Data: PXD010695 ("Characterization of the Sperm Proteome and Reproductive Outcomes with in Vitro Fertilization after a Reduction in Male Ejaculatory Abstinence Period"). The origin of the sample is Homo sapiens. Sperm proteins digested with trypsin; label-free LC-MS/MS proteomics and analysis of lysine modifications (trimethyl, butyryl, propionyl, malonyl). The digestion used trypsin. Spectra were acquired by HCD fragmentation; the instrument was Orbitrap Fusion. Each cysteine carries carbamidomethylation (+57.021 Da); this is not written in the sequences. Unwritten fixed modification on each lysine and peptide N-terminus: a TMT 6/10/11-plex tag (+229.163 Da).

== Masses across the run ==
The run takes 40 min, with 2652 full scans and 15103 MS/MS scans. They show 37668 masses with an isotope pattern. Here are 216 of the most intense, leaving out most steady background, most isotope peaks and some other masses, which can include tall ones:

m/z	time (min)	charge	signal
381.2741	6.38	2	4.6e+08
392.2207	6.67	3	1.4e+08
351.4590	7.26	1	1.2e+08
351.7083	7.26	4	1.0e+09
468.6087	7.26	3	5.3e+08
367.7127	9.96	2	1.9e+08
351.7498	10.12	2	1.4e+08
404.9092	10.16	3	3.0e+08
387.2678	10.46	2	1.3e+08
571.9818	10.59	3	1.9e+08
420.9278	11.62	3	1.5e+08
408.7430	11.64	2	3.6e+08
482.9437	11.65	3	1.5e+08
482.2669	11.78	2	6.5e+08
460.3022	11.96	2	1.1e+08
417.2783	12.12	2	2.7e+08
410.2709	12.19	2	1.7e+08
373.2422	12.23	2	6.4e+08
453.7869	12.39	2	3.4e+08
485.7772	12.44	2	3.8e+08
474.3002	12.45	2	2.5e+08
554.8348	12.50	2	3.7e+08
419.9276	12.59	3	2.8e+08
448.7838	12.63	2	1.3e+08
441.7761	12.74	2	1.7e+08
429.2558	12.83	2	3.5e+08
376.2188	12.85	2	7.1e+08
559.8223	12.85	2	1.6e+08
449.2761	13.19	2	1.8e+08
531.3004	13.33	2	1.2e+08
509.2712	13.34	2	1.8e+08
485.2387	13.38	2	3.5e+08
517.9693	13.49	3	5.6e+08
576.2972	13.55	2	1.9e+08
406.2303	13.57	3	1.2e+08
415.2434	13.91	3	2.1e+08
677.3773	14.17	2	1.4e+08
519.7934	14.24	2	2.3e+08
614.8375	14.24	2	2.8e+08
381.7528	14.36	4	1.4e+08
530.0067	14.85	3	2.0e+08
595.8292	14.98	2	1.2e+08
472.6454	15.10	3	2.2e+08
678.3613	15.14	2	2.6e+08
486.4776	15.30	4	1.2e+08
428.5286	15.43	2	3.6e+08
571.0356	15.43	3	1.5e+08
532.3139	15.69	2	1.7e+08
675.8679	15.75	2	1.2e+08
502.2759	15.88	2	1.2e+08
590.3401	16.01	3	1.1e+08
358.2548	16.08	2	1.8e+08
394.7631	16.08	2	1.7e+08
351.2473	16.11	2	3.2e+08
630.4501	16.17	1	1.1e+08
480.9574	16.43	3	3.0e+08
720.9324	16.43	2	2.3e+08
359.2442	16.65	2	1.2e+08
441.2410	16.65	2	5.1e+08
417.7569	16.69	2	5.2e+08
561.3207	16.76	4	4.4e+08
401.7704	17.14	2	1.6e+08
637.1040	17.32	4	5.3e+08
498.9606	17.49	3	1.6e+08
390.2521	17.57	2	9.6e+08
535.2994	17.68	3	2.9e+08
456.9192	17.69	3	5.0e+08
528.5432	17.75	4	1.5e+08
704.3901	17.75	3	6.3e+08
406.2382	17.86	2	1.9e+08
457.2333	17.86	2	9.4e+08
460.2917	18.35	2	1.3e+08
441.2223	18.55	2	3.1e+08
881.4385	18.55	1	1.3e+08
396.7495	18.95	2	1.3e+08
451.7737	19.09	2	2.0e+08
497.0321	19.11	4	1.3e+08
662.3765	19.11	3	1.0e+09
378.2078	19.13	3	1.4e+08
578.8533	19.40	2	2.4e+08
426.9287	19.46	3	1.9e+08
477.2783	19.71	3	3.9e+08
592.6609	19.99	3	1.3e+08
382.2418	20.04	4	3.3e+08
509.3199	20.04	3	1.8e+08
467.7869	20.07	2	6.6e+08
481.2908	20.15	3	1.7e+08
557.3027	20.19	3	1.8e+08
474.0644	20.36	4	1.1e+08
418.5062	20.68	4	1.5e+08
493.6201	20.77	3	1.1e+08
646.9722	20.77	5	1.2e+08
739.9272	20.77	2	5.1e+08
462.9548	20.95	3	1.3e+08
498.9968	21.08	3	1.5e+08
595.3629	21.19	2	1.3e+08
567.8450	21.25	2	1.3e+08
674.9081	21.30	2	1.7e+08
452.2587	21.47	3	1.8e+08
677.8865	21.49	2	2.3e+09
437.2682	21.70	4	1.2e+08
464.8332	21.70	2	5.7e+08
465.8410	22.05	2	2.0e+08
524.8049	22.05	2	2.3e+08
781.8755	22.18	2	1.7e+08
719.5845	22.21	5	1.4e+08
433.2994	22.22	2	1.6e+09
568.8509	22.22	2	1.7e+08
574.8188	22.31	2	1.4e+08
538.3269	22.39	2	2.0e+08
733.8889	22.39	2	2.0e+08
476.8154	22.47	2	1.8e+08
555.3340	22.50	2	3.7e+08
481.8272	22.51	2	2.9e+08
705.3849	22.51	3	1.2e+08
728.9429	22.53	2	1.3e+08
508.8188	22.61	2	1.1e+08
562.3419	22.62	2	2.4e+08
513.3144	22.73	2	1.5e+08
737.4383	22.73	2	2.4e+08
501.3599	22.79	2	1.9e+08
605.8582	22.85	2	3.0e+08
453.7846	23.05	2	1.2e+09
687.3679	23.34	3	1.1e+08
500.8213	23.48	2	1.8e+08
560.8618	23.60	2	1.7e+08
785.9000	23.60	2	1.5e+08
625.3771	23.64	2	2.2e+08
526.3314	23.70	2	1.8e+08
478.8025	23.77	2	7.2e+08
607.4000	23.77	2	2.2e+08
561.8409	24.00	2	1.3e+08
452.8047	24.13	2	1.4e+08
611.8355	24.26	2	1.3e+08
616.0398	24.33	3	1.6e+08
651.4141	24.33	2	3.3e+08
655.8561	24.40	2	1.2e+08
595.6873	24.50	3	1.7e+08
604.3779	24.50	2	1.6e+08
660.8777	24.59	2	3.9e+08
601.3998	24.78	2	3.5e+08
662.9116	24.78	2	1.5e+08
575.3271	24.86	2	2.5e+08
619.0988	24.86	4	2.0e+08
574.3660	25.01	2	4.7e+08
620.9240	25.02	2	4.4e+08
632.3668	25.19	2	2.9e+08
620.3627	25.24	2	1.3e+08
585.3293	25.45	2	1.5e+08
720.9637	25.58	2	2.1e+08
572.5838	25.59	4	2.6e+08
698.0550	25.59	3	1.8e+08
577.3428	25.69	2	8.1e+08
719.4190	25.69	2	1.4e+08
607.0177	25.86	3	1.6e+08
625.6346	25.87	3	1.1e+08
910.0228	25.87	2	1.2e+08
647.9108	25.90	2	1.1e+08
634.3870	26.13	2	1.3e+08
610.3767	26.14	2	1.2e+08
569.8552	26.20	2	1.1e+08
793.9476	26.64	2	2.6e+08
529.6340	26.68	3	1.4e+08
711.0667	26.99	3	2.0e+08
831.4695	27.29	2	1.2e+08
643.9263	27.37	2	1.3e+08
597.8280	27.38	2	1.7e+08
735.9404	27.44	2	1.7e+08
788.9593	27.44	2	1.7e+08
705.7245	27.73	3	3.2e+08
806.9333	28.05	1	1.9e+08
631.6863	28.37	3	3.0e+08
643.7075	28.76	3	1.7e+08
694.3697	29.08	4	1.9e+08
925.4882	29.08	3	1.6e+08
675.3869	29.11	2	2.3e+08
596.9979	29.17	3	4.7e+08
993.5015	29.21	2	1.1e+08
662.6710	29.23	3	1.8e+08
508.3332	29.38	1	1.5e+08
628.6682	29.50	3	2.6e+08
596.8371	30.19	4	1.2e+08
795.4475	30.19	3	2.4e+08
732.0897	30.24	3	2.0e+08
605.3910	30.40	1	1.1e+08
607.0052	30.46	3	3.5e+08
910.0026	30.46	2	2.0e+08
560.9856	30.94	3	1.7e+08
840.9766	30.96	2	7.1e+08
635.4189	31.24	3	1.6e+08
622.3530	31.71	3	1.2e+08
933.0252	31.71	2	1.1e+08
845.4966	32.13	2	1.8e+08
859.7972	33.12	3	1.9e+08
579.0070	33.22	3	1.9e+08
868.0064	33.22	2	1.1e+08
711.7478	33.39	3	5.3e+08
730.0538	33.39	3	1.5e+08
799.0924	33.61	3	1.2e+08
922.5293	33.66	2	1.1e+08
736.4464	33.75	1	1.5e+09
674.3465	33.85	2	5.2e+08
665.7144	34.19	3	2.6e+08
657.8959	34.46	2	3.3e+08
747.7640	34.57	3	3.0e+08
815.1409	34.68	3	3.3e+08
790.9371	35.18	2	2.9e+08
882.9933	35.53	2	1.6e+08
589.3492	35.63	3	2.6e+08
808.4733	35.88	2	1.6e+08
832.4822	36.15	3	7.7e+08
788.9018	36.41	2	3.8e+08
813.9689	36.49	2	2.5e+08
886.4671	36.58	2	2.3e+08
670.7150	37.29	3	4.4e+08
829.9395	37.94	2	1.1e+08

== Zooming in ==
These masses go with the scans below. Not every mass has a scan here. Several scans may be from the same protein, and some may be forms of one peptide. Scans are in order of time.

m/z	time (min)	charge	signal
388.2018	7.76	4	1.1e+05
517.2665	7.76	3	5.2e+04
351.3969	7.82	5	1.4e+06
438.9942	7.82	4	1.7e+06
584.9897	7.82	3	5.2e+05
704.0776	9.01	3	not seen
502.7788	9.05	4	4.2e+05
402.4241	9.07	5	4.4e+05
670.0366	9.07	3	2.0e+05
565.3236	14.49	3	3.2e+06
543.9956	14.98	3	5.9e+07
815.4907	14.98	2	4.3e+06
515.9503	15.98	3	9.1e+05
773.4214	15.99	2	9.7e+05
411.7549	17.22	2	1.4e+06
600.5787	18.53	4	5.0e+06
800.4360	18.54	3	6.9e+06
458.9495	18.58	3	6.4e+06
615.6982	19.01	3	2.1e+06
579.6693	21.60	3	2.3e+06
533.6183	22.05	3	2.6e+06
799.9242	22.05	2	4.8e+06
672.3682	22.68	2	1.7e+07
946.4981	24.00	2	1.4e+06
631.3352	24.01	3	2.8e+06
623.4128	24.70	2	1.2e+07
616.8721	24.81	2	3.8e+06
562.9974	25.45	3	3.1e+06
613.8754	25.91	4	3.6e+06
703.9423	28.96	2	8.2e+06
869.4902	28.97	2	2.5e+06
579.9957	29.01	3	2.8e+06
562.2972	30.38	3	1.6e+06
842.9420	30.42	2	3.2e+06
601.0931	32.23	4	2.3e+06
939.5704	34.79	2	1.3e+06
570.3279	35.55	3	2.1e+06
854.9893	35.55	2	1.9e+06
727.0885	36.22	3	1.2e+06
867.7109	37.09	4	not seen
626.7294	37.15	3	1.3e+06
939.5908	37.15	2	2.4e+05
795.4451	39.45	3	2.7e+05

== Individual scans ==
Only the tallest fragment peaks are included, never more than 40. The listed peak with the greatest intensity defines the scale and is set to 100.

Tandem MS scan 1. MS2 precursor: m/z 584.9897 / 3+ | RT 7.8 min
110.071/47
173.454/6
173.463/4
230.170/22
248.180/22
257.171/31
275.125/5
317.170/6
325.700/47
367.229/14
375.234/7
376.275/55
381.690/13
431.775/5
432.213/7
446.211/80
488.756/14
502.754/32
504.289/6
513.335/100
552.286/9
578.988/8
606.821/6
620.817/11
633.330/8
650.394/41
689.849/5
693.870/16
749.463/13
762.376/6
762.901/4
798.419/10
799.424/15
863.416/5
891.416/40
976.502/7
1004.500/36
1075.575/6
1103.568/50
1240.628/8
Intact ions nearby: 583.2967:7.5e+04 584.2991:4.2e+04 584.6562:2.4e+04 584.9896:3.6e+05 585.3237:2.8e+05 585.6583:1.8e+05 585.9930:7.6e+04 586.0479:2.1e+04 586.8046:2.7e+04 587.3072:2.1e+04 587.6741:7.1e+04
Peak annotations: y2 at 513.335; b5 2+ at 446.211; y1 at 376.275; b7 at 1103.568; Imm-H at 110.071; y3 2+ at 325.700; y3 at 650.394; b5 at 891.416; b6 at 1004.500; b6 2+ at 502.754; y2 2+ at 257.171; whole tag at 230.170; y9 2+ at 693.870; b1 at 367.229; y4 at 749.463; b4 2+ at 381.690; b8 2+ at 620.817; b7 2+ at 552.286; b3 at 633.330; b8 at 1240.628; p-H2O 3+ at 578.988; y4 2+ at 375.234; a6 at 976.502; b2 at 504.289; b4 at 762.376; b3 2+ at 317.170; a7 at 1075.575; y5 2+ at 431.775; HH internal at 275.125; a5 at 863.416
Top candidate: HHEEEIVHHK - 99%

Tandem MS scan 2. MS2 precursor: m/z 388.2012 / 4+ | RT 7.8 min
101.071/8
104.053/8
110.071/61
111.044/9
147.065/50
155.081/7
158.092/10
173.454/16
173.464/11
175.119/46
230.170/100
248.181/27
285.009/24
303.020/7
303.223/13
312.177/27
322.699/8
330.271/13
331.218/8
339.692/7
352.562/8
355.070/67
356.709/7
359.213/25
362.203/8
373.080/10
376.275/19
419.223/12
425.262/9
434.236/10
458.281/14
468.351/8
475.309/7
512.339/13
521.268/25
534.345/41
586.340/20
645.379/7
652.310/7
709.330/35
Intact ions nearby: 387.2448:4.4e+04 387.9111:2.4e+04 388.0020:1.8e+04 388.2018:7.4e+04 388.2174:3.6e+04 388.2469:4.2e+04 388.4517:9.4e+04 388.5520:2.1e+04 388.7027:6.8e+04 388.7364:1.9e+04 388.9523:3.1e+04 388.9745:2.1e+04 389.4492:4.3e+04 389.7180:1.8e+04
Peak annotations: whole tag at 230.170; Imm-H at 110.071; y1 at 175.119; y2 at 312.177; b1 at 359.213; b3 at 586.340; b2 at 458.281; b5 2+ at 419.223; y1-NH3 at 158.092; y3 at 425.262; Imm-Q at 101.071; b4 2+ at 362.203; a1 at 331.218
Top candidate: EVQHNCQLHR - 99%

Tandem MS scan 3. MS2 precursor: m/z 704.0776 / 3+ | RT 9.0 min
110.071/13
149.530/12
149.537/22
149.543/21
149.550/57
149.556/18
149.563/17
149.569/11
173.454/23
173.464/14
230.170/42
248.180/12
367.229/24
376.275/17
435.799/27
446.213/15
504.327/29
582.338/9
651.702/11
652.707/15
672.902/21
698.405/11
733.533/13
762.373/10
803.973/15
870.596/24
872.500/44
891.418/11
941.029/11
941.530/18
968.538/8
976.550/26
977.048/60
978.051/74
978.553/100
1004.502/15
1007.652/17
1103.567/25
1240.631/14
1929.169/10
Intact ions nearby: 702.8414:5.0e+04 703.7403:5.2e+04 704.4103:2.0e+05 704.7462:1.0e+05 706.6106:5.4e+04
Relative to scan 1, the neutral mass is about 357.26 Da heavier. The peaks in common include that scan's b1, b4, b5, b5 2+, b6, b7, b8 and y1. Shifted by that mass, divided by the ion's charge: scan 1's y2 to 870.596 (y3 here), y2 2+ to 435.799 (y3 2+ here), y3 to 1007.652 (y4 here), y3 2+ to 504.327 (y4 2+ here), y9 2+ to 872.500 (y10 2+ here).
Peak annotations: y10 2+ at 872.500; whole tag at 230.170; y4 2+ at 504.327; y3 2+ at 435.799; b7 at 1103.567; b1 at 367.229; y3 at 870.596; y4 at 1007.652; y1 at 376.275; y9 2+ at 803.973; b6 at 1004.502; b5 2+ at 446.213; b8 at 1240.631; Imm-H at 110.071; y2 at 733.533; b5 at 891.418; p-NH3 3+ at 698.405; b4 at 762.373
Top candidate: HHEEEIVHHKK - 99%

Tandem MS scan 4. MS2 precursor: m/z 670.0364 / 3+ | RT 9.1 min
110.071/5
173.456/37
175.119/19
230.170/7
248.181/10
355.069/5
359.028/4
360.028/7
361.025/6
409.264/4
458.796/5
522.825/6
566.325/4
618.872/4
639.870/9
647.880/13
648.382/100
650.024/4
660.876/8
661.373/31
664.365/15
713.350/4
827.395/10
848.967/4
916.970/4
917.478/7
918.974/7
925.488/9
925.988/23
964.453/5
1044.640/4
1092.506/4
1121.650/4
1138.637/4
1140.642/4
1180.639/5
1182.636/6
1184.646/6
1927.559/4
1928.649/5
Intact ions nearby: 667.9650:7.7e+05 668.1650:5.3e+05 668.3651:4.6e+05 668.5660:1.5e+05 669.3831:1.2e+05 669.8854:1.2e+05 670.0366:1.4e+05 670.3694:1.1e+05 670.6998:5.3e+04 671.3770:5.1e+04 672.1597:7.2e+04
Against scan 2, this peptide measures about 458.31 Da heavier. Recurring here: that scan's y1. Moved by the same mass, divided by the ion's charge: that scan's b3 to 1044.640 (b5 here), b5 2+ to 648.382 (b7 2+ here).
Peak annotations: b7 2+ at 648.382; y1 at 175.119; p-NH3 3+ at 664.365; y6 at 827.395; b7-NH3 2+ at 639.870; whole tag at 230.170; b5 2+ at 522.825; b4 2+ at 458.796; y7 at 964.453; Imm-H at 110.071; b3 2+ at 409.264; b5 at 1044.640; y5 at 713.350; b10 2+ at 848.967; y8 at 1092.506
Top candidate: TKEVQHNCQLHR - 99%

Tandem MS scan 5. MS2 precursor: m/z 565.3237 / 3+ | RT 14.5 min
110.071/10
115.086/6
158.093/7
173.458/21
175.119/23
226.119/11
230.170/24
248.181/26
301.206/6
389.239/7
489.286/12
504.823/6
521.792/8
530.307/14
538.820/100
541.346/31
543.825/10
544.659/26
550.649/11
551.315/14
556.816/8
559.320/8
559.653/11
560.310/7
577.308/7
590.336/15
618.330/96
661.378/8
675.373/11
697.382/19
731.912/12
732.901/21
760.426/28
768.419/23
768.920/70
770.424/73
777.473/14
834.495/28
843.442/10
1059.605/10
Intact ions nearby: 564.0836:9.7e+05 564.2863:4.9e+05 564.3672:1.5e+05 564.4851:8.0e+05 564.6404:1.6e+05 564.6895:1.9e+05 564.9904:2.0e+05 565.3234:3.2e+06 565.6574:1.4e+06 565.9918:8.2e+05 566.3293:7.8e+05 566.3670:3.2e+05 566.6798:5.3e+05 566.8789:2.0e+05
Peak annotations: y10 2+ at 538.820; b4 at 618.330; y5 at 541.346; b13 2+ at 760.426; y8-NH3 at 834.495; whole tag at 230.170; y1 at 175.119; y13 2+ at 697.382; a4 at 590.336; y10-NH3 2+ at 530.307; y7-NH3 at 777.473; b12 2+ at 731.912; b3 at 489.286; p-NH3 3+ at 559.653; b11 2+ at 675.373; PQ internal at 226.119; b6 at 843.442; y10-NH3 at 1059.605; p-H2O 3+ at 559.320; y1-NH3 at 158.093; b9 2+ at 577.308; y7-NH3 2+ at 389.239; b1 at 301.206
Top candidate: ASTEPQGPRPVLGR - 99%

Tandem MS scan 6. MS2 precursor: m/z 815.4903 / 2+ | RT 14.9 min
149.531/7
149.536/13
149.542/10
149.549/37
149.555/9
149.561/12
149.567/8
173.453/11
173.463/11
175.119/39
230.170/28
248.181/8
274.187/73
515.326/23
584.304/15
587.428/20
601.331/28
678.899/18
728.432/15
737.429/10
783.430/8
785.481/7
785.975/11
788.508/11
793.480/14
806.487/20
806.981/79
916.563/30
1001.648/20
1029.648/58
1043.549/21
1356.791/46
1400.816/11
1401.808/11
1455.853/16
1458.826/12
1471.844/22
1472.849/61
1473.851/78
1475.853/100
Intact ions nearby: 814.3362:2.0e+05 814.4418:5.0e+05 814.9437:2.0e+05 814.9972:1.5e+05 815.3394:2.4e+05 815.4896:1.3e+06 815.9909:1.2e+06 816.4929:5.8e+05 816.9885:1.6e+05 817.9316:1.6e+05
Peak annotations: p-NH3 2+ at 806.981; y2 at 274.187; b5 at 1029.648; b8 at 1356.791; y1 at 175.119; b4 at 916.563; whole tag at 230.170; y5 at 601.331; b5 2+ at 515.326; y9 at 1043.549; b1 at 587.428; p-H2O 2+ at 806.487; a5 at 1001.648; b8 2+ at 678.899; b9 at 1455.853; b9 2+ at 728.432; y5-NH3 at 584.304; b3 at 788.508
Top candidate: KSNQIPTEVR - 99%

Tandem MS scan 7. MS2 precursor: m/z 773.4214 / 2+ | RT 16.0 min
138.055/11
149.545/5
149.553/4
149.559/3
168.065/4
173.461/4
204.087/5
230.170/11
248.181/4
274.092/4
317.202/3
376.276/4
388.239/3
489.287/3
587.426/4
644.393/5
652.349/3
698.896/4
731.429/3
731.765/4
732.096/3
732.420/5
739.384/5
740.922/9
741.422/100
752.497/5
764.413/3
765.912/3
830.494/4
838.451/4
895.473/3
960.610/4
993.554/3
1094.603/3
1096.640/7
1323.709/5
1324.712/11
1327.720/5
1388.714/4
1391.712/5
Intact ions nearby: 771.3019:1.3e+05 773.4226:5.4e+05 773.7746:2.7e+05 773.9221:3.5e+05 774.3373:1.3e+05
Peak annotations: p-CH4SO 2+ at 741.422; whole tag at 230.170; y4-CH4SO at 644.393; b5 at 739.384; y6-CH4SO at 830.494; y1 at 376.276; b6 at 838.451; b3 at 489.287; b4 at 652.349; b2 at 388.239; y7-CH4SO at 993.554; b1 at 317.202; b7 at 895.473; p-H2O 2+ at 764.413; y8-CH4SO at 1094.603
Top candidate: SATYSVGM[Oxidation]QK - 90%

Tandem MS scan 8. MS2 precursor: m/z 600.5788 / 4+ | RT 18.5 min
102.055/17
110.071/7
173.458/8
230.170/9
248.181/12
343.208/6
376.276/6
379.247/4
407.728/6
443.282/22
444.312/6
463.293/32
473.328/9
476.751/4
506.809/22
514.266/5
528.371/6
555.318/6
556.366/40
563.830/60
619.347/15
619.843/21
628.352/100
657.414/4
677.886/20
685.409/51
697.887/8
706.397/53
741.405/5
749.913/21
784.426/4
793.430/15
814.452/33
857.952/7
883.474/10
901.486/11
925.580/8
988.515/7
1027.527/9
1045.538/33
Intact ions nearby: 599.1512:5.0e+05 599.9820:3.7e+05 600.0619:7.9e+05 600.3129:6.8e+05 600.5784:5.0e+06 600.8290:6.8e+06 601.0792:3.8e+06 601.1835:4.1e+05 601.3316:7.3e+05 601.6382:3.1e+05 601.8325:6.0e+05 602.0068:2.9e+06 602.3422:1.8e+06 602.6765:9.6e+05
Peak annotations: y10 2+ at 628.352; y9 2+ at 563.830; y12 2+ at 706.397; b4 at 685.409; b3 at 556.366; b5 at 814.452; b8 at 1045.538; y7 2+ at 463.293; y8 2+ at 506.809; b2 at 443.282; y10-NH3 2+ at 619.843; y13 2+ at 749.913; y11 2+ at 677.886; Imm-E at 102.055; y14 2+ at 793.430; y10-H2O 2+ at 619.347; b6 at 901.486; b6-H2O at 883.474; y2 at 473.328; whole tag at 230.170; b8-H2O at 1027.527; y7 at 925.580; y12-NH3 2+ at 697.887; y15 2+ at 857.952; b7 at 988.515; a3 at 528.371; y9-NH3 2+ at 555.318; y1 at 376.276; y13-NH3 2+ at 741.405; y5 2+ at 379.247; a4 at 657.414; y14-H2O 2+ at 784.426
Top candidate: VNLEESSGVENSPAGARPK - 99%

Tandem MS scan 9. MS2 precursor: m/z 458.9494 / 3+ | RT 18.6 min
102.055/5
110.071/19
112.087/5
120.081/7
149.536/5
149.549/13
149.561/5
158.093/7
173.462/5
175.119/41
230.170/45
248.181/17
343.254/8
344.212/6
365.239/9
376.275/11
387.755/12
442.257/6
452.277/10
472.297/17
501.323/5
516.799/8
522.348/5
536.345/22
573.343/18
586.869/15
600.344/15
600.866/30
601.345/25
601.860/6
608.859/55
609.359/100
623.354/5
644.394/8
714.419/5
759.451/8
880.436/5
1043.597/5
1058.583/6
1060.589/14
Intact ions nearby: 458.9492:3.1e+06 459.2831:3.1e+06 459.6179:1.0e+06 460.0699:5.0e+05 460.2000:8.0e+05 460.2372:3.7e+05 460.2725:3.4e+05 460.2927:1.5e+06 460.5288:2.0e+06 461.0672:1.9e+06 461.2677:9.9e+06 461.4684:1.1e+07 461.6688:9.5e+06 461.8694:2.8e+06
Peak annotations: whole tag at 230.170; y1 at 175.119; b6 2+ at 600.866; b3 at 601.345; b5 2+ at 536.345; a3 at 573.343; b2 at 472.297; y4 2+ at 387.755; y5 2+ at 452.277; b1 at 343.254; y3-NH3 at 644.394; y6 2+ at 516.799; y1-NH3 at 158.093; Imm-R-NH3 at 112.087; Imm-E at 102.055; b4 at 714.419
Top candidate: LEEIKER - 95%

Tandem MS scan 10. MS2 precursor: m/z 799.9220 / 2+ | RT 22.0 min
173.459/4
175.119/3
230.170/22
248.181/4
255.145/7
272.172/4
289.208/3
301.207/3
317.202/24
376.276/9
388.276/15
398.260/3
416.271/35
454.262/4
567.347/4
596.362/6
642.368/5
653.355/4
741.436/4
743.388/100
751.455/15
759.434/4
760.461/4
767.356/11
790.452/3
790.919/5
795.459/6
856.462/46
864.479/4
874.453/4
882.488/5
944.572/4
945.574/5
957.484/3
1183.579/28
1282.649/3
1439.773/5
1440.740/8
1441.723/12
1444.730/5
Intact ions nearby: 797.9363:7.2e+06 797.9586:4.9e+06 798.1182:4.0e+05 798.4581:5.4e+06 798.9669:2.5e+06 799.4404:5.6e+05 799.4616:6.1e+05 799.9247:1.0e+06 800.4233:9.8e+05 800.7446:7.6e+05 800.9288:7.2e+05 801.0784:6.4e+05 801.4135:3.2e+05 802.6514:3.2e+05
Peak annotations: y7 at 743.388; b6 at 856.462; b2 at 416.271; y11 at 1183.579; b1 at 317.202; whole tag at 230.170; a2 at 388.276; y2-NH3 at 255.145; b4 at 642.368; p-H2O 2+ at 790.919; b5 at 741.436; y2 at 272.172; a1 at 289.208; b2-H2O at 398.260; y12 at 1282.649; y1 at 175.119; y9 at 957.484
Top candidate: SVPEVDPAATMPR - 99%

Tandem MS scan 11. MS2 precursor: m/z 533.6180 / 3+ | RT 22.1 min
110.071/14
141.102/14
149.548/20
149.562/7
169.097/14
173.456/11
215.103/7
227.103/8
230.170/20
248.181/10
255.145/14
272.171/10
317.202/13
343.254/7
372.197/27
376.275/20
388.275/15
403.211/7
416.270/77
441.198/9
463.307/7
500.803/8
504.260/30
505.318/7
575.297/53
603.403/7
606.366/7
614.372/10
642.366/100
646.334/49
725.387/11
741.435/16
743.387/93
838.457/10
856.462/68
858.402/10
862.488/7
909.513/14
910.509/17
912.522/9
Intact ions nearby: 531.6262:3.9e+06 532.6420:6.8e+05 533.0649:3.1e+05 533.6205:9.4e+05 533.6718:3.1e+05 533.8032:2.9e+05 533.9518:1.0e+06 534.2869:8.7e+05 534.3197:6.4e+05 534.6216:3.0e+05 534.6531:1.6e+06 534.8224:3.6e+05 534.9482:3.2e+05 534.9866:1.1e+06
Same neutral mass as scan 10, in a different charge state and at about the same time. Shared peaks include scan 10's b1, b2, b4, b5, b6, y2 and y7.
Peak annotations: b4 at 642.366; y7 at 743.387; b2 at 416.270; b6 at 856.462; y5 at 575.297; y6 at 646.334; y4 at 504.260; y7 2+ at 372.197; whole tag at 230.170; b5 at 741.435; a2 at 388.275; PA internal at 169.097; PA-CO internal at 141.102; y2-NH3 at 255.145; b1 at 317.202; a4 at 614.372; y2 at 272.171; b6-H2O at 838.457; PEVD internal at 441.198; PE internal at 227.103; VD internal at 215.103; y3 at 403.211
Top candidate: SVPEVDPAATMPR - 99%

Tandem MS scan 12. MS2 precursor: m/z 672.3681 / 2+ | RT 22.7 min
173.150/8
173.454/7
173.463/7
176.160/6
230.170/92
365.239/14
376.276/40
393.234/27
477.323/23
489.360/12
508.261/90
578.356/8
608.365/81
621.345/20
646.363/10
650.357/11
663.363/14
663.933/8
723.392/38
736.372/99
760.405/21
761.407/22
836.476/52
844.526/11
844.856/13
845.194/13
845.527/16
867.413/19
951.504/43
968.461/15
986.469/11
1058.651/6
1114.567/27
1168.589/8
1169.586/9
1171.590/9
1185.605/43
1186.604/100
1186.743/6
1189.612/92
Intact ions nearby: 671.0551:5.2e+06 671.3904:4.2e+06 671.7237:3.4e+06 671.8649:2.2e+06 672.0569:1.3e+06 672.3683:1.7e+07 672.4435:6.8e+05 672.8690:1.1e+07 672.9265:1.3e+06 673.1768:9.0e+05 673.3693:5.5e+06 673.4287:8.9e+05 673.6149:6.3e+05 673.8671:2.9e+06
Peak annotations: b4 at 736.372; whole tag at 230.170; b2 at 508.261; y3 at 608.365; y5 at 836.476; y6 at 951.504; y1 at 376.276; y4 at 723.392; b1 at 393.234; y2 at 477.323; b3 at 621.345; b5 at 867.413; b6 at 968.461; a1 at 365.239; p-H2O 2+ at 663.363
Top candidate: YDIDMTK - 99%

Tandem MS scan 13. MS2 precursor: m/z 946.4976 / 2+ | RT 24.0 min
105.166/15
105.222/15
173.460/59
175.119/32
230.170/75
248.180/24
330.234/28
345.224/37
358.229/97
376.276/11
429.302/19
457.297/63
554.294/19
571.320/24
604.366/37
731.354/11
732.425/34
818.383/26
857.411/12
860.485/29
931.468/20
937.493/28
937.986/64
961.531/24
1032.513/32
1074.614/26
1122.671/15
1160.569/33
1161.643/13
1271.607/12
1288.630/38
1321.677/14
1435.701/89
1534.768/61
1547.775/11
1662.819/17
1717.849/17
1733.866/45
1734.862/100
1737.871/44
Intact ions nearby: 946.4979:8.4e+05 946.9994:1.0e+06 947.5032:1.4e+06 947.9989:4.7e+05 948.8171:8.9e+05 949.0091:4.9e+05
Peak annotations: b1 at 358.229; y12 at 1435.701; whole tag at 230.170; p-NH3 2+ at 937.986; b2 at 457.297; y13 at 1534.768; y11 at 1288.630; b3 at 604.366; y3 at 345.224; b4 at 732.425; y10 at 1160.569; y9 at 1032.513; y1 at 175.119; b5 at 860.485; a1 at 330.234; p-H2O 2+ at 937.493; b7 at 1074.614; y7 at 818.383; y5 at 571.320; b6 at 961.531; y8 at 931.468; a2 at 429.302; y5-NH3 at 554.294; b9 at 1321.677; b8 at 1161.643; y11-NH3 at 1271.607; y6 at 731.354; b11 at 1547.775
Top candidate: QVFQQTISCPEGLR - 99%

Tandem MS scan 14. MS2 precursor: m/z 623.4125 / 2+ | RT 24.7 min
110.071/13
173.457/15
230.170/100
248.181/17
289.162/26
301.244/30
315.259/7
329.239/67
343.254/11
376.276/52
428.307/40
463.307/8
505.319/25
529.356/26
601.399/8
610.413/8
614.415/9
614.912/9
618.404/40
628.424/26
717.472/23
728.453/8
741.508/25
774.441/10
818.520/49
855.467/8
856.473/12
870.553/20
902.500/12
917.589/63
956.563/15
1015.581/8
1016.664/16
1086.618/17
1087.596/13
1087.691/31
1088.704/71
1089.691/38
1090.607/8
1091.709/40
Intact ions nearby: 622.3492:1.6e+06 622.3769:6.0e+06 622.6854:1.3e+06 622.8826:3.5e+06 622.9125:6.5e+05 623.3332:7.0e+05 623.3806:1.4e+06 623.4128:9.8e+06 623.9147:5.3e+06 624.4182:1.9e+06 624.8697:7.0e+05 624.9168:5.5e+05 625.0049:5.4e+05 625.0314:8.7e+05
Peak annotations: whole tag at 230.170; b1 at 329.239; y6 at 917.589; y1 at 376.276; y5 at 818.520; y3 at 618.404; b2 at 428.307; a1 at 301.244; b4 at 628.424; b3 at 529.356; y2 at 505.319; b5 at 741.508; y4 at 717.472; b6 at 870.553; p-H2O 2+ isotope at 614.912; p-H2O 2+ at 614.415; b4-H2O at 610.413
Top candidate: VVTVLEK - 99%

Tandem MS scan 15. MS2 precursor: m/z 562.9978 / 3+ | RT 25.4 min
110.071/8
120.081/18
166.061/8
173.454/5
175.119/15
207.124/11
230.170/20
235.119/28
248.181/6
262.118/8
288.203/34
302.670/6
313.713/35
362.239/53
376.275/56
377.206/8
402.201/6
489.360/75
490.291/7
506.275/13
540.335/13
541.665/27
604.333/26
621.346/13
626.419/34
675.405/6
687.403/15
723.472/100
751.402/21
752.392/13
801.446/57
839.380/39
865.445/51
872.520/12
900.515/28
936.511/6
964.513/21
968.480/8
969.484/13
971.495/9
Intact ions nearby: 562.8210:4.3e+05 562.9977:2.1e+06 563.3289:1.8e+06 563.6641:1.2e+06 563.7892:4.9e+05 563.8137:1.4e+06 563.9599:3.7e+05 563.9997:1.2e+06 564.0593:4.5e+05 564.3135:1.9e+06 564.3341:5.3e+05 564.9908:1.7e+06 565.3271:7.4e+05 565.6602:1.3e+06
Peak annotations: y4 at 723.472; y2 at 489.360; b5-CH4SO at 801.446; y1 at 376.275; y4 2+ at 362.239; b5 at 865.445; y3 2+ at 313.713; y3 at 626.419; b6-CH4SO at 900.515; PH internal at 235.119; p-CH4SO 3+ at 541.665; b3 at 604.333; b6 at 964.513; b4 at 751.402; whole tag at 230.170; Imm-F at 120.081; b4-CH4SO at 687.403; b3-CH4SO at 540.335; PH-CO internal at 207.124; Imm-H at 110.071; b1 at 377.206; NF internal at 262.118; b2 at 490.291
Top candidate: M[Oxidation]LNFNVPHIK - 99%

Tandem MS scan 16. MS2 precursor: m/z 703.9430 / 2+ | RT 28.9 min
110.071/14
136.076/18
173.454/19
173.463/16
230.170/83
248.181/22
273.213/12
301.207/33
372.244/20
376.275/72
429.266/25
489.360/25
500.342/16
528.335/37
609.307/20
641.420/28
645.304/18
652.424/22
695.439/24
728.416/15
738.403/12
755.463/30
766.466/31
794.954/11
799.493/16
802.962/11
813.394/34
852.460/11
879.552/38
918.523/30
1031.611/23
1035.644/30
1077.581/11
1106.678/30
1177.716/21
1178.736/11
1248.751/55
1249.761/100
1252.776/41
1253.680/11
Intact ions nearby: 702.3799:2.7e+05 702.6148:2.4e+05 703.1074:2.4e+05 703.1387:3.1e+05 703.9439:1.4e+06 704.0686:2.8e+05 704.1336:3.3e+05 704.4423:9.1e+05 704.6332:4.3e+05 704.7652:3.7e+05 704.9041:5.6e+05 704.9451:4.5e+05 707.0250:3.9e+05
Peak annotations: whole tag at 230.170; y1 at 376.275; y5 at 879.552; b4 at 528.335; b1 at 301.207; y4 at 766.466; y7 at 1035.644; y8 at 1106.678; b6 at 755.463; b7 at 918.523; b5 at 641.420; y2 at 489.360; b3 at 429.266; b8 at 1031.611; y3 at 652.424; b2 at 372.244; Imm-Y at 136.076; a4 at 500.342; a1 at 273.213
Top candidate: AAGVLNYLK - 99%

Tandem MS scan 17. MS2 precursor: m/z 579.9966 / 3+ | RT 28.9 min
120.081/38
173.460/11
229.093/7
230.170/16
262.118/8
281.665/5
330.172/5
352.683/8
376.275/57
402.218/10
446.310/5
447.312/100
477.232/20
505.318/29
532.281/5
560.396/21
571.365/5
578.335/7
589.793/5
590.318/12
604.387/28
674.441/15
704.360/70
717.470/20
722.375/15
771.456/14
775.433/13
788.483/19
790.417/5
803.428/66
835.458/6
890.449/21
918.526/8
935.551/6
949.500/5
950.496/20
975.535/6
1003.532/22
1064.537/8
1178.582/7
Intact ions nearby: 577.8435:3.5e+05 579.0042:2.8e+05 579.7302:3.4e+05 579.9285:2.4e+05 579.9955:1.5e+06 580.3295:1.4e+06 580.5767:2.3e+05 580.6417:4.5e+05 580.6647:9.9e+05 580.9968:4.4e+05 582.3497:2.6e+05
Peak annotations: y2 at 447.312; b4 at 704.360; b5 at 803.428; y1 at 376.275; Imm-F at 120.081; y3 at 560.396; b2 at 477.232; b6 at 950.496; y5 at 788.483; whole tag at 230.170; y4 at 674.441; y5-NH3 at 771.456; a5 at 775.433; b3 at 590.318; b7 at 1064.537; y6-NH3 at 918.526; FN internal at 262.118; b8 at 1178.582; NN internal at 229.093; y6 at 935.551
Top candidate: SCLNVFNNLAK - 99%

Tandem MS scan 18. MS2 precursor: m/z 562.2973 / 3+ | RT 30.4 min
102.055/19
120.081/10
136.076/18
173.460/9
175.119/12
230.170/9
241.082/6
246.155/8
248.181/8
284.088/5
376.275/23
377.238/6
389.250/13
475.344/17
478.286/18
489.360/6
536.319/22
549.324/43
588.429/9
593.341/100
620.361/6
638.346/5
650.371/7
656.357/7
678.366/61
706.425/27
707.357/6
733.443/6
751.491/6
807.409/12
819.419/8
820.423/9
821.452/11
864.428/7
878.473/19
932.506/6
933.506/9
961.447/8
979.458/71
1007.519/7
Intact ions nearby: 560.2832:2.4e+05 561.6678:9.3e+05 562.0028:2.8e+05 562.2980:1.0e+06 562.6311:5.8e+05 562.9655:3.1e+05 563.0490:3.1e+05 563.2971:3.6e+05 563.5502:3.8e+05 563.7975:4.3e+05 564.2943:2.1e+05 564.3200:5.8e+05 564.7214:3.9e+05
Peak annotations: y5 at 593.341; b7 at 979.458; b4 at 678.366; b3 at 549.324; y6 at 706.425; y4 at 536.319; Imm-E at 102.055; y8 at 878.473; b2 at 478.286; y3 at 389.250; b5 at 807.409; y1 at 175.119; y7 at 821.452; Imm-F at 120.081; whole tag at 230.170; b7-H2O at 961.447; b6 at 864.428; a4 at 650.371; y9 at 1007.519; b1 at 377.238
Top candidate: FTAEEGDLGFTLR - 99%
Probably co-isolated: NPQSYLYLVK, charge 3, m/z 561.67; its peaks: y1 at 376.275; y2 at 475.344; y3 at 588.429; b4 at 656.357; y4 at 751.491; b5 at 819.419; b6 at 932.506

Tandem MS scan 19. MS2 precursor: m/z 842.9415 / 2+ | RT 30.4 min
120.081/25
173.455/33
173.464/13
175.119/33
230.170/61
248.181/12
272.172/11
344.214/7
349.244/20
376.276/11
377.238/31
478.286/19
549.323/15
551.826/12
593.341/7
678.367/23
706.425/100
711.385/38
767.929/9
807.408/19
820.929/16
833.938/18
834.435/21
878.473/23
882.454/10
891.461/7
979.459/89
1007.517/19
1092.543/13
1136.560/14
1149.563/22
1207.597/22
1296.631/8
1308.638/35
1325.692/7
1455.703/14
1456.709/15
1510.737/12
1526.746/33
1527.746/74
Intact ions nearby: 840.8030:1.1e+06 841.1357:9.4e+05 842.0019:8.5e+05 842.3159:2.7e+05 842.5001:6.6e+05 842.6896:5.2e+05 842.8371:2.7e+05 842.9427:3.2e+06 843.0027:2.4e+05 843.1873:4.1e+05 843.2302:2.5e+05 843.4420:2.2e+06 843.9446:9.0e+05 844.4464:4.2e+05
Same neutral mass as scan 18, at another charge and at about the same time. The peaks in common include scan 18's b4, b5, b7, y1, y5, y6, y8 and y9.
Peak annotations: y6 at 706.425; b7 at 979.459; whole tag at 230.170; y12 at 1308.638; y1 at 175.119; b1 at 377.238; Imm-F at 120.081; y8 at 878.473; b4 at 678.367; b9 at 1149.563; y11 at 1207.597; p-NH3 2+ at 834.435; a1 at 349.244; y9 at 1007.517; b5 at 807.408; b2 at 478.286; p-H2O 2+ at 833.938; b3 at 549.323; y10 at 1136.560; b8 at 1092.543; b10 at 1296.631; y5 at 593.341
Top candidate: FTAEEGDLGFTLR - 99%

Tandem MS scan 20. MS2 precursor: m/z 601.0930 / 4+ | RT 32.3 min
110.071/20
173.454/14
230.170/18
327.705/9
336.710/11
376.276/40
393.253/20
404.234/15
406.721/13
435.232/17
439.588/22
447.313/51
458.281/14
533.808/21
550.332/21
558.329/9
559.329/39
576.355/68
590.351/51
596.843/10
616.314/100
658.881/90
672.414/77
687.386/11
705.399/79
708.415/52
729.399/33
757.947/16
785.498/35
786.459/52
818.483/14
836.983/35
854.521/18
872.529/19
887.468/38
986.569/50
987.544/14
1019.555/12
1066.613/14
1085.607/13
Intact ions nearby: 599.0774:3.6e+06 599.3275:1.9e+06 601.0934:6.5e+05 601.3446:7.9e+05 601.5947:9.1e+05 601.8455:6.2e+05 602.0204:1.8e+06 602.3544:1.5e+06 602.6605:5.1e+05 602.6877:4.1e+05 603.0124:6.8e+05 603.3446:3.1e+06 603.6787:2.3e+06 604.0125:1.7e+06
Peak annotations: b4 at 616.314; y8 2+ at 658.881; y9 2+ at 708.415; y11 2+ at 786.459; y7 2+ at 590.351; b7 at 887.468; y12 2+ at 836.983; b5 at 729.399; y8 3+ at 439.588; y6 2+ at 533.808; Imm-H at 110.071; whole tag at 230.170; y10 2+ at 757.947; b2 at 404.234; y6 at 1066.613; b9 at 1085.607; y12 3+ at 558.329
Top candidate: SSPDLTGVVHIYEELKR - 99%

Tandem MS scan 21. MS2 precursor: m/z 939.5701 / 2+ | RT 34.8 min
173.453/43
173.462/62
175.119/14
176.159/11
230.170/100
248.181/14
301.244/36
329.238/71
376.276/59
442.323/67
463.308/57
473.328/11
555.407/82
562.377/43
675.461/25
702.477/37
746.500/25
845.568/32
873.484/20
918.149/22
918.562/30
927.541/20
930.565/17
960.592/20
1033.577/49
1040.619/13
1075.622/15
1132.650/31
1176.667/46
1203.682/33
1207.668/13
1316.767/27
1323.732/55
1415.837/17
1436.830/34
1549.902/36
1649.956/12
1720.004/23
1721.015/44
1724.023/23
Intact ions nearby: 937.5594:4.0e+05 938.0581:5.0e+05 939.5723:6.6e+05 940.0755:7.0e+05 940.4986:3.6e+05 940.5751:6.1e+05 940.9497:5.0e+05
Peak annotations: whole tag at 230.170; b3 at 555.407; b1 at 329.238; b2 at 442.323; y1 at 376.276; y2 at 463.308; y10 at 1323.732; b7 at 1033.577; y9 at 1176.667; y3 at 562.377; b4 at 702.477; a1 at 301.244; y12 at 1549.902; y11 at 1436.830; b9 at 1203.682; y6 at 845.568; b8 at 1132.650; b10 at 1316.767; y4 at 675.461; y5 at 746.500; y7 at 960.592; b11 at 1415.837; p-H2O 2+ at 930.565; y8 at 1075.622
Top candidate: VLLFTDDVALVSK - 99%

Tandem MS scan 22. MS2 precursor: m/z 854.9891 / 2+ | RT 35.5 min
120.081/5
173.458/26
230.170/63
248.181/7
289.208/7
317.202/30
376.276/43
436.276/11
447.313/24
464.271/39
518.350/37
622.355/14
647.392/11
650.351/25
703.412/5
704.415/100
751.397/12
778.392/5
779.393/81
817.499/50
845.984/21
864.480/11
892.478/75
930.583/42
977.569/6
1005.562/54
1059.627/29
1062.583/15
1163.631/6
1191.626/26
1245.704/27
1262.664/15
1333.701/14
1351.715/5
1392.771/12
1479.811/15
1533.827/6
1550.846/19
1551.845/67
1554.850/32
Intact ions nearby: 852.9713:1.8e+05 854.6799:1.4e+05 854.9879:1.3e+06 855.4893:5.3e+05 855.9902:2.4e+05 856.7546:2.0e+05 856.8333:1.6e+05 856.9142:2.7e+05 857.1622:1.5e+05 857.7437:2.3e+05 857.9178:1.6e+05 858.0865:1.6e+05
Peak annotations: y5 at 704.415; b4 at 779.393; b5 at 892.478; whole tag at 230.170; b6 at 1005.562; y6 at 817.499; y1 at 376.276; y7 at 930.583; b2 at 464.271; y3 at 518.350; b1 at 317.202; y8 at 1059.627; y9 at 1245.704; b8 at 1191.626; b3 at 650.351; y2 at 447.313; p-H2O 2+ at 845.984; b7 at 1062.583; b9 at 1262.664; a3 at 622.355; b10 at 1333.701; a4 at 751.397; y10 at 1392.771; a2 at 436.276; a5 at 864.480; y4 at 647.392; a1 at 289.208; a6 at 977.569; a8 at 1163.631; Imm-F at 120.081
Top candidate: SFWELIGEAAK - 99%

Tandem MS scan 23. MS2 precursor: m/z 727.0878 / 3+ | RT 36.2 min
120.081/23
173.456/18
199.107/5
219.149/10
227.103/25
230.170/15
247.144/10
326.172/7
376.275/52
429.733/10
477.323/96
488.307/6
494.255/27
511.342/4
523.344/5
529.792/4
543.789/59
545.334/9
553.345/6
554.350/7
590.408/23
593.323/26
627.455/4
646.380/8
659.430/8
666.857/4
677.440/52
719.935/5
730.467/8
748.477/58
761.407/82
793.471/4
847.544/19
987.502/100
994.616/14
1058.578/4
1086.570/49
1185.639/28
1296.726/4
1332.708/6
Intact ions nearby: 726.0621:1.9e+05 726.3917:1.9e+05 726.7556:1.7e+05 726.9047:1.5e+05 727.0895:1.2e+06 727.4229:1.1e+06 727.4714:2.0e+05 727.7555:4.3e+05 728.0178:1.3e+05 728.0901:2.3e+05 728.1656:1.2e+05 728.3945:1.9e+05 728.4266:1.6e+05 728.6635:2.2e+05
Peak annotations: b7 at 987.502; y2 at 477.323; b5 at 761.407; y5 at 748.477; y1 at 376.275; y4 at 677.440; b8 at 1086.570; b9 at 1185.639; PE internal at 227.103; Imm-F at 120.081; y3 at 590.408; y6 at 847.544; whole tag at 230.170; y7 at 994.616; VF-CO internal at 219.149; VF internal at 247.144; b3 at 545.334; y5-H2O at 730.467; y4-H2O at 659.430; b4 at 646.380; PEV internal at 326.172; b10 at 1332.708; PE-CO internal at 199.107; a8 at 1058.578
Top candidate: AMITDPEVVFVASLTK - 99%

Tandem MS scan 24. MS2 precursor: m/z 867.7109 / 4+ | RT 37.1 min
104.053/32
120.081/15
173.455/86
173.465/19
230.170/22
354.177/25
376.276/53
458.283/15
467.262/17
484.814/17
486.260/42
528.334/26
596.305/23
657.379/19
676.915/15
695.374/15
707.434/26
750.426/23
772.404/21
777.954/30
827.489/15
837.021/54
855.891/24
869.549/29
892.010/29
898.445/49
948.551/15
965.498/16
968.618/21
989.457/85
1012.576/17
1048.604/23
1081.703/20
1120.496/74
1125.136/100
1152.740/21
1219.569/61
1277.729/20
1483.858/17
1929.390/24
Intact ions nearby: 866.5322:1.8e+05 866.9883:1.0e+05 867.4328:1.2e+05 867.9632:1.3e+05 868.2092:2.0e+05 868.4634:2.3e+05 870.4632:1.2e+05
Peak annotations: no ion series assigned
Top candidate: not identified

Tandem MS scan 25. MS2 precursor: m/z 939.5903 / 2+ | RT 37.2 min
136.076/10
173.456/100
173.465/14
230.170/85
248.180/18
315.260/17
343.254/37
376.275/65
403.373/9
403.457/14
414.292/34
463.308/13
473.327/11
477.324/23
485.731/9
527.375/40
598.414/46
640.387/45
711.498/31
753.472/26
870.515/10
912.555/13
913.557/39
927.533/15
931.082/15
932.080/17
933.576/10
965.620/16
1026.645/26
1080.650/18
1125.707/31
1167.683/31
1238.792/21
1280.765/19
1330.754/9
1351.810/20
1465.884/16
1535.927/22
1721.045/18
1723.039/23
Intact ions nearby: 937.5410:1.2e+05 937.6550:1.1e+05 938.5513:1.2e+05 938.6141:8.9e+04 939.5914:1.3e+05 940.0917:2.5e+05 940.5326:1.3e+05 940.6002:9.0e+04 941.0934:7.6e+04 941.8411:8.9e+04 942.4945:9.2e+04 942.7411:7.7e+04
Peak annotations: whole tag at 230.170; y1 at 376.275; b4 at 598.414; y3 at 640.387; b3 at 527.375; b7 at 913.557; b1 at 343.254; b2 at 414.292; b5 at 711.498; y8 at 1167.683; b9 at 1125.707; b8 at 1026.645; y4 at 753.472; y2 at 477.324; y12 at 1535.927; b10 at 1238.792; y10 at 1351.810; y9 at 1280.765; y7 at 1080.650; a1 at 315.260; y6 at 965.620; p-NH3 2+ at 931.082; Imm-Y at 136.076
Top candidate: IALALSDLVIYTK - 99%

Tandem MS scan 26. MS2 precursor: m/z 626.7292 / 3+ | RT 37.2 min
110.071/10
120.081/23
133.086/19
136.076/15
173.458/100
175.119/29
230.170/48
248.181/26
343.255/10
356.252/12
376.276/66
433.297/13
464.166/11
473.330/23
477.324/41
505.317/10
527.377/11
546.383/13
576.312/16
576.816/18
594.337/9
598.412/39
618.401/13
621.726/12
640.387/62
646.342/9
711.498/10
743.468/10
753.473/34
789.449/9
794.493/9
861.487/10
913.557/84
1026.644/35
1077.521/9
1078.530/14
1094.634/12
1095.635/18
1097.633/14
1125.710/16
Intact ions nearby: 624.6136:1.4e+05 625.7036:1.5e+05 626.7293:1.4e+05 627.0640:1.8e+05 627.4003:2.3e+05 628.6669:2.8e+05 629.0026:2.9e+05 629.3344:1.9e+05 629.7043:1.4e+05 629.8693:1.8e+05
The same neutral mass as scan 25, at another charge and at about the same time. Recurring here: that scan's b5, b7, b8, b9, y1, y2, y3 and y4.
Peak annotations: b7 at 913.557; y1 at 376.276; y3 at 640.387; whole tag at 230.170; y2 at 477.324; b4 at 598.412; b8 at 1026.644; y4 at 753.473; b9 at 1125.710; Imm-Y at 136.076; b3 at 527.377; b5 at 711.498; b1 at 343.255
Top candidate: IALALSDLVIYTK - 99%

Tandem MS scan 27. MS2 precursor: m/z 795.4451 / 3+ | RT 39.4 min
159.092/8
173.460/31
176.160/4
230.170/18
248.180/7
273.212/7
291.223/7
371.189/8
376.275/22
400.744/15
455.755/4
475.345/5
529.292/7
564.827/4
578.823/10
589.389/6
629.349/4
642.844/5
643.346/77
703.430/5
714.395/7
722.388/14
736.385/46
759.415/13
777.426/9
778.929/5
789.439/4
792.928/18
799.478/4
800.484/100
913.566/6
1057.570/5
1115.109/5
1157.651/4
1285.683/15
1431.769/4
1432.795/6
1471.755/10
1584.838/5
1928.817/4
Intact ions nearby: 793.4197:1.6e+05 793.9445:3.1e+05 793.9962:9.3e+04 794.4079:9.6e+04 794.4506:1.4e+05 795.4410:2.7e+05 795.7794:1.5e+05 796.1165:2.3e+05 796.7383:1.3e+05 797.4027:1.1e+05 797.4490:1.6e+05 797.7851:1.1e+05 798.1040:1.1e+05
Peak annotations: no ion series assigned
Top candidate: unknown

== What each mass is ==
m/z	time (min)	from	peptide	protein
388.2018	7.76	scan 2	EVQHNCQLHR	GULP1
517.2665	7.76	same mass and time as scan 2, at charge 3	EVQHNCQLHR	GULP1
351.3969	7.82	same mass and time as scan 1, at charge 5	HHEEEIVHHK	ATP5IF1
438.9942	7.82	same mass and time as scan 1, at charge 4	HHEEEIVHHK	ATP5IF1
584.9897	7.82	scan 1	HHEEEIVHHK	ATP5IF1
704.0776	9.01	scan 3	HHEEEIVHHKK	ATP5IF1
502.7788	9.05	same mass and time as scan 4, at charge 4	TKEVQHNCQLHR	GULP1
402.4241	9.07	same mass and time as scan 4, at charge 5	TKEVQHNCQLHR	GULP1
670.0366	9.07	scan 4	TKEVQHNCQLHR	GULP1
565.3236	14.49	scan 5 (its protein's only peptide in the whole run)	ASTEPQGPRPVLGR	STARD10 (rests on one peptide)
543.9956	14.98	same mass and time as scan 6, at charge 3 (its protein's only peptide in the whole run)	KSNQIPTEVR	FUNDC2 (rests on one peptide)
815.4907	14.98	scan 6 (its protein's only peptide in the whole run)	KSNQIPTEVR	FUNDC2 (rests on one peptide)
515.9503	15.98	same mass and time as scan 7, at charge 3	SATYSVGM[Oxidation]QK	RHPN2 (or a close relative)
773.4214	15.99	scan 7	SATYSVGM[Oxidation]QK	RHPN2 (or a close relative)
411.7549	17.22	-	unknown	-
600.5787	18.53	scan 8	VNLEESSGVENSPAGARPK	SCFD1
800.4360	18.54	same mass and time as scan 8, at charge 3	VNLEESSGVENSPAGARPK	SCFD1
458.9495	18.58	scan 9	LEEIKER	VPS13C (or a close relative)
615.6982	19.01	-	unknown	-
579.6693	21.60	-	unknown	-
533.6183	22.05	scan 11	SVPEVDPAATMPR	TOM1L2
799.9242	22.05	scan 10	SVPEVDPAATMPR	TOM1L2
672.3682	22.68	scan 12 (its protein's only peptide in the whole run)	YDIDMTK	NDUFS8 (rests on one peptide)
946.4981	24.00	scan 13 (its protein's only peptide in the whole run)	QVFQQTISCPEGLR	IRF3 (rests on one peptide)
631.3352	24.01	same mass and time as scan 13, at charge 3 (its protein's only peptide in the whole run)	QVFQQTISCPEGLR	IRF3 (rests on one peptide)
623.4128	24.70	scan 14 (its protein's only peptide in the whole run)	VVTVLEK	HLCS (rests on one peptide)
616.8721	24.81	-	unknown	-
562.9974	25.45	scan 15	M[Oxidation]LNFNVPHIK	SCFD1
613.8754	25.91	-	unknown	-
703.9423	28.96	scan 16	AAGVLNYLK	RHPN2 (or a close relative)
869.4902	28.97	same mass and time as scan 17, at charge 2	SCLNVFNNLAK	VPS13C
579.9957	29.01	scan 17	SCLNVFNNLAK	VPS13C
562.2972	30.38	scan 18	FTAEEGDLGFTLR	RHPN2 (or a close relative)
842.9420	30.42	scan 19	FTAEEGDLGFTLR	RHPN2 (or a close relative)
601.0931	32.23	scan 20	SSPDLTGVVHIYEELKR	TOM1L2
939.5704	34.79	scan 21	VLLFTDDVALVSK	VPS13C
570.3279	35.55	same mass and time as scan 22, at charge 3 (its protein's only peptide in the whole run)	SFWELIGEAAK	S100A14 (rests on one peptide)
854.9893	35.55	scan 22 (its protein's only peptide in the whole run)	SFWELIGEAAK	S100A14 (rests on one peptide)
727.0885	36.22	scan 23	AMITDPEVVFVASLTK	VPS13C
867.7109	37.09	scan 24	unknown	-
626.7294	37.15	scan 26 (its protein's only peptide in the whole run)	IALALSDLVIYTK	PLCZ1 (rests on one peptide)
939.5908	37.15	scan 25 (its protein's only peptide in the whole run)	IALALSDLVIYTK	PLCZ1 (rests on one peptide)
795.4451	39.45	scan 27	unknown	-

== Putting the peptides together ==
- Scans 1 and 3: 2 peptides of ATPase inhibitor, mitochondrial (ATP5IF1, Q9UII2). These scans cover residues 73-83 of its 106 residues.
- Scans 2 and 4: 2 peptides of PTB domain-containing engulfment adapter protein 1 (GULP1, Q9UBP9). These scans cover residues 86-97 of its 304 residues.
- Scans 7, 16, 18 and 19: 3 peptides of Rhophilin-2 (RHPN2, Q8IUC4). These scans cover residues 252-260, 519-531 and 604-613 of its 686 residues. Each could also come from a close relative.
- Scans 8 and 15: 2 peptides of Sec1 family domain-containing protein 1 (SCFD1, Q8WVM8). These scans cover residues 26-35 and 292-310 of its 642 residues.
- Scans 9, 17, 21 and 23: 4 peptides of Intermembrane lipid transfer protein VPS13C (VPS13C, Q709C8). These scans cover residues 667-673, 2107-2122, 2394-2404 and 3061-3073 of its 3753 residues. 1 of the peptides could also come from a close relative.
- Scans 10, 11 and 20: 2 peptides of TOM1-like protein 2 (TOM1L2, Q6ZVM7). These scans cover residues 130-146 and 168-180 of its 507 residues.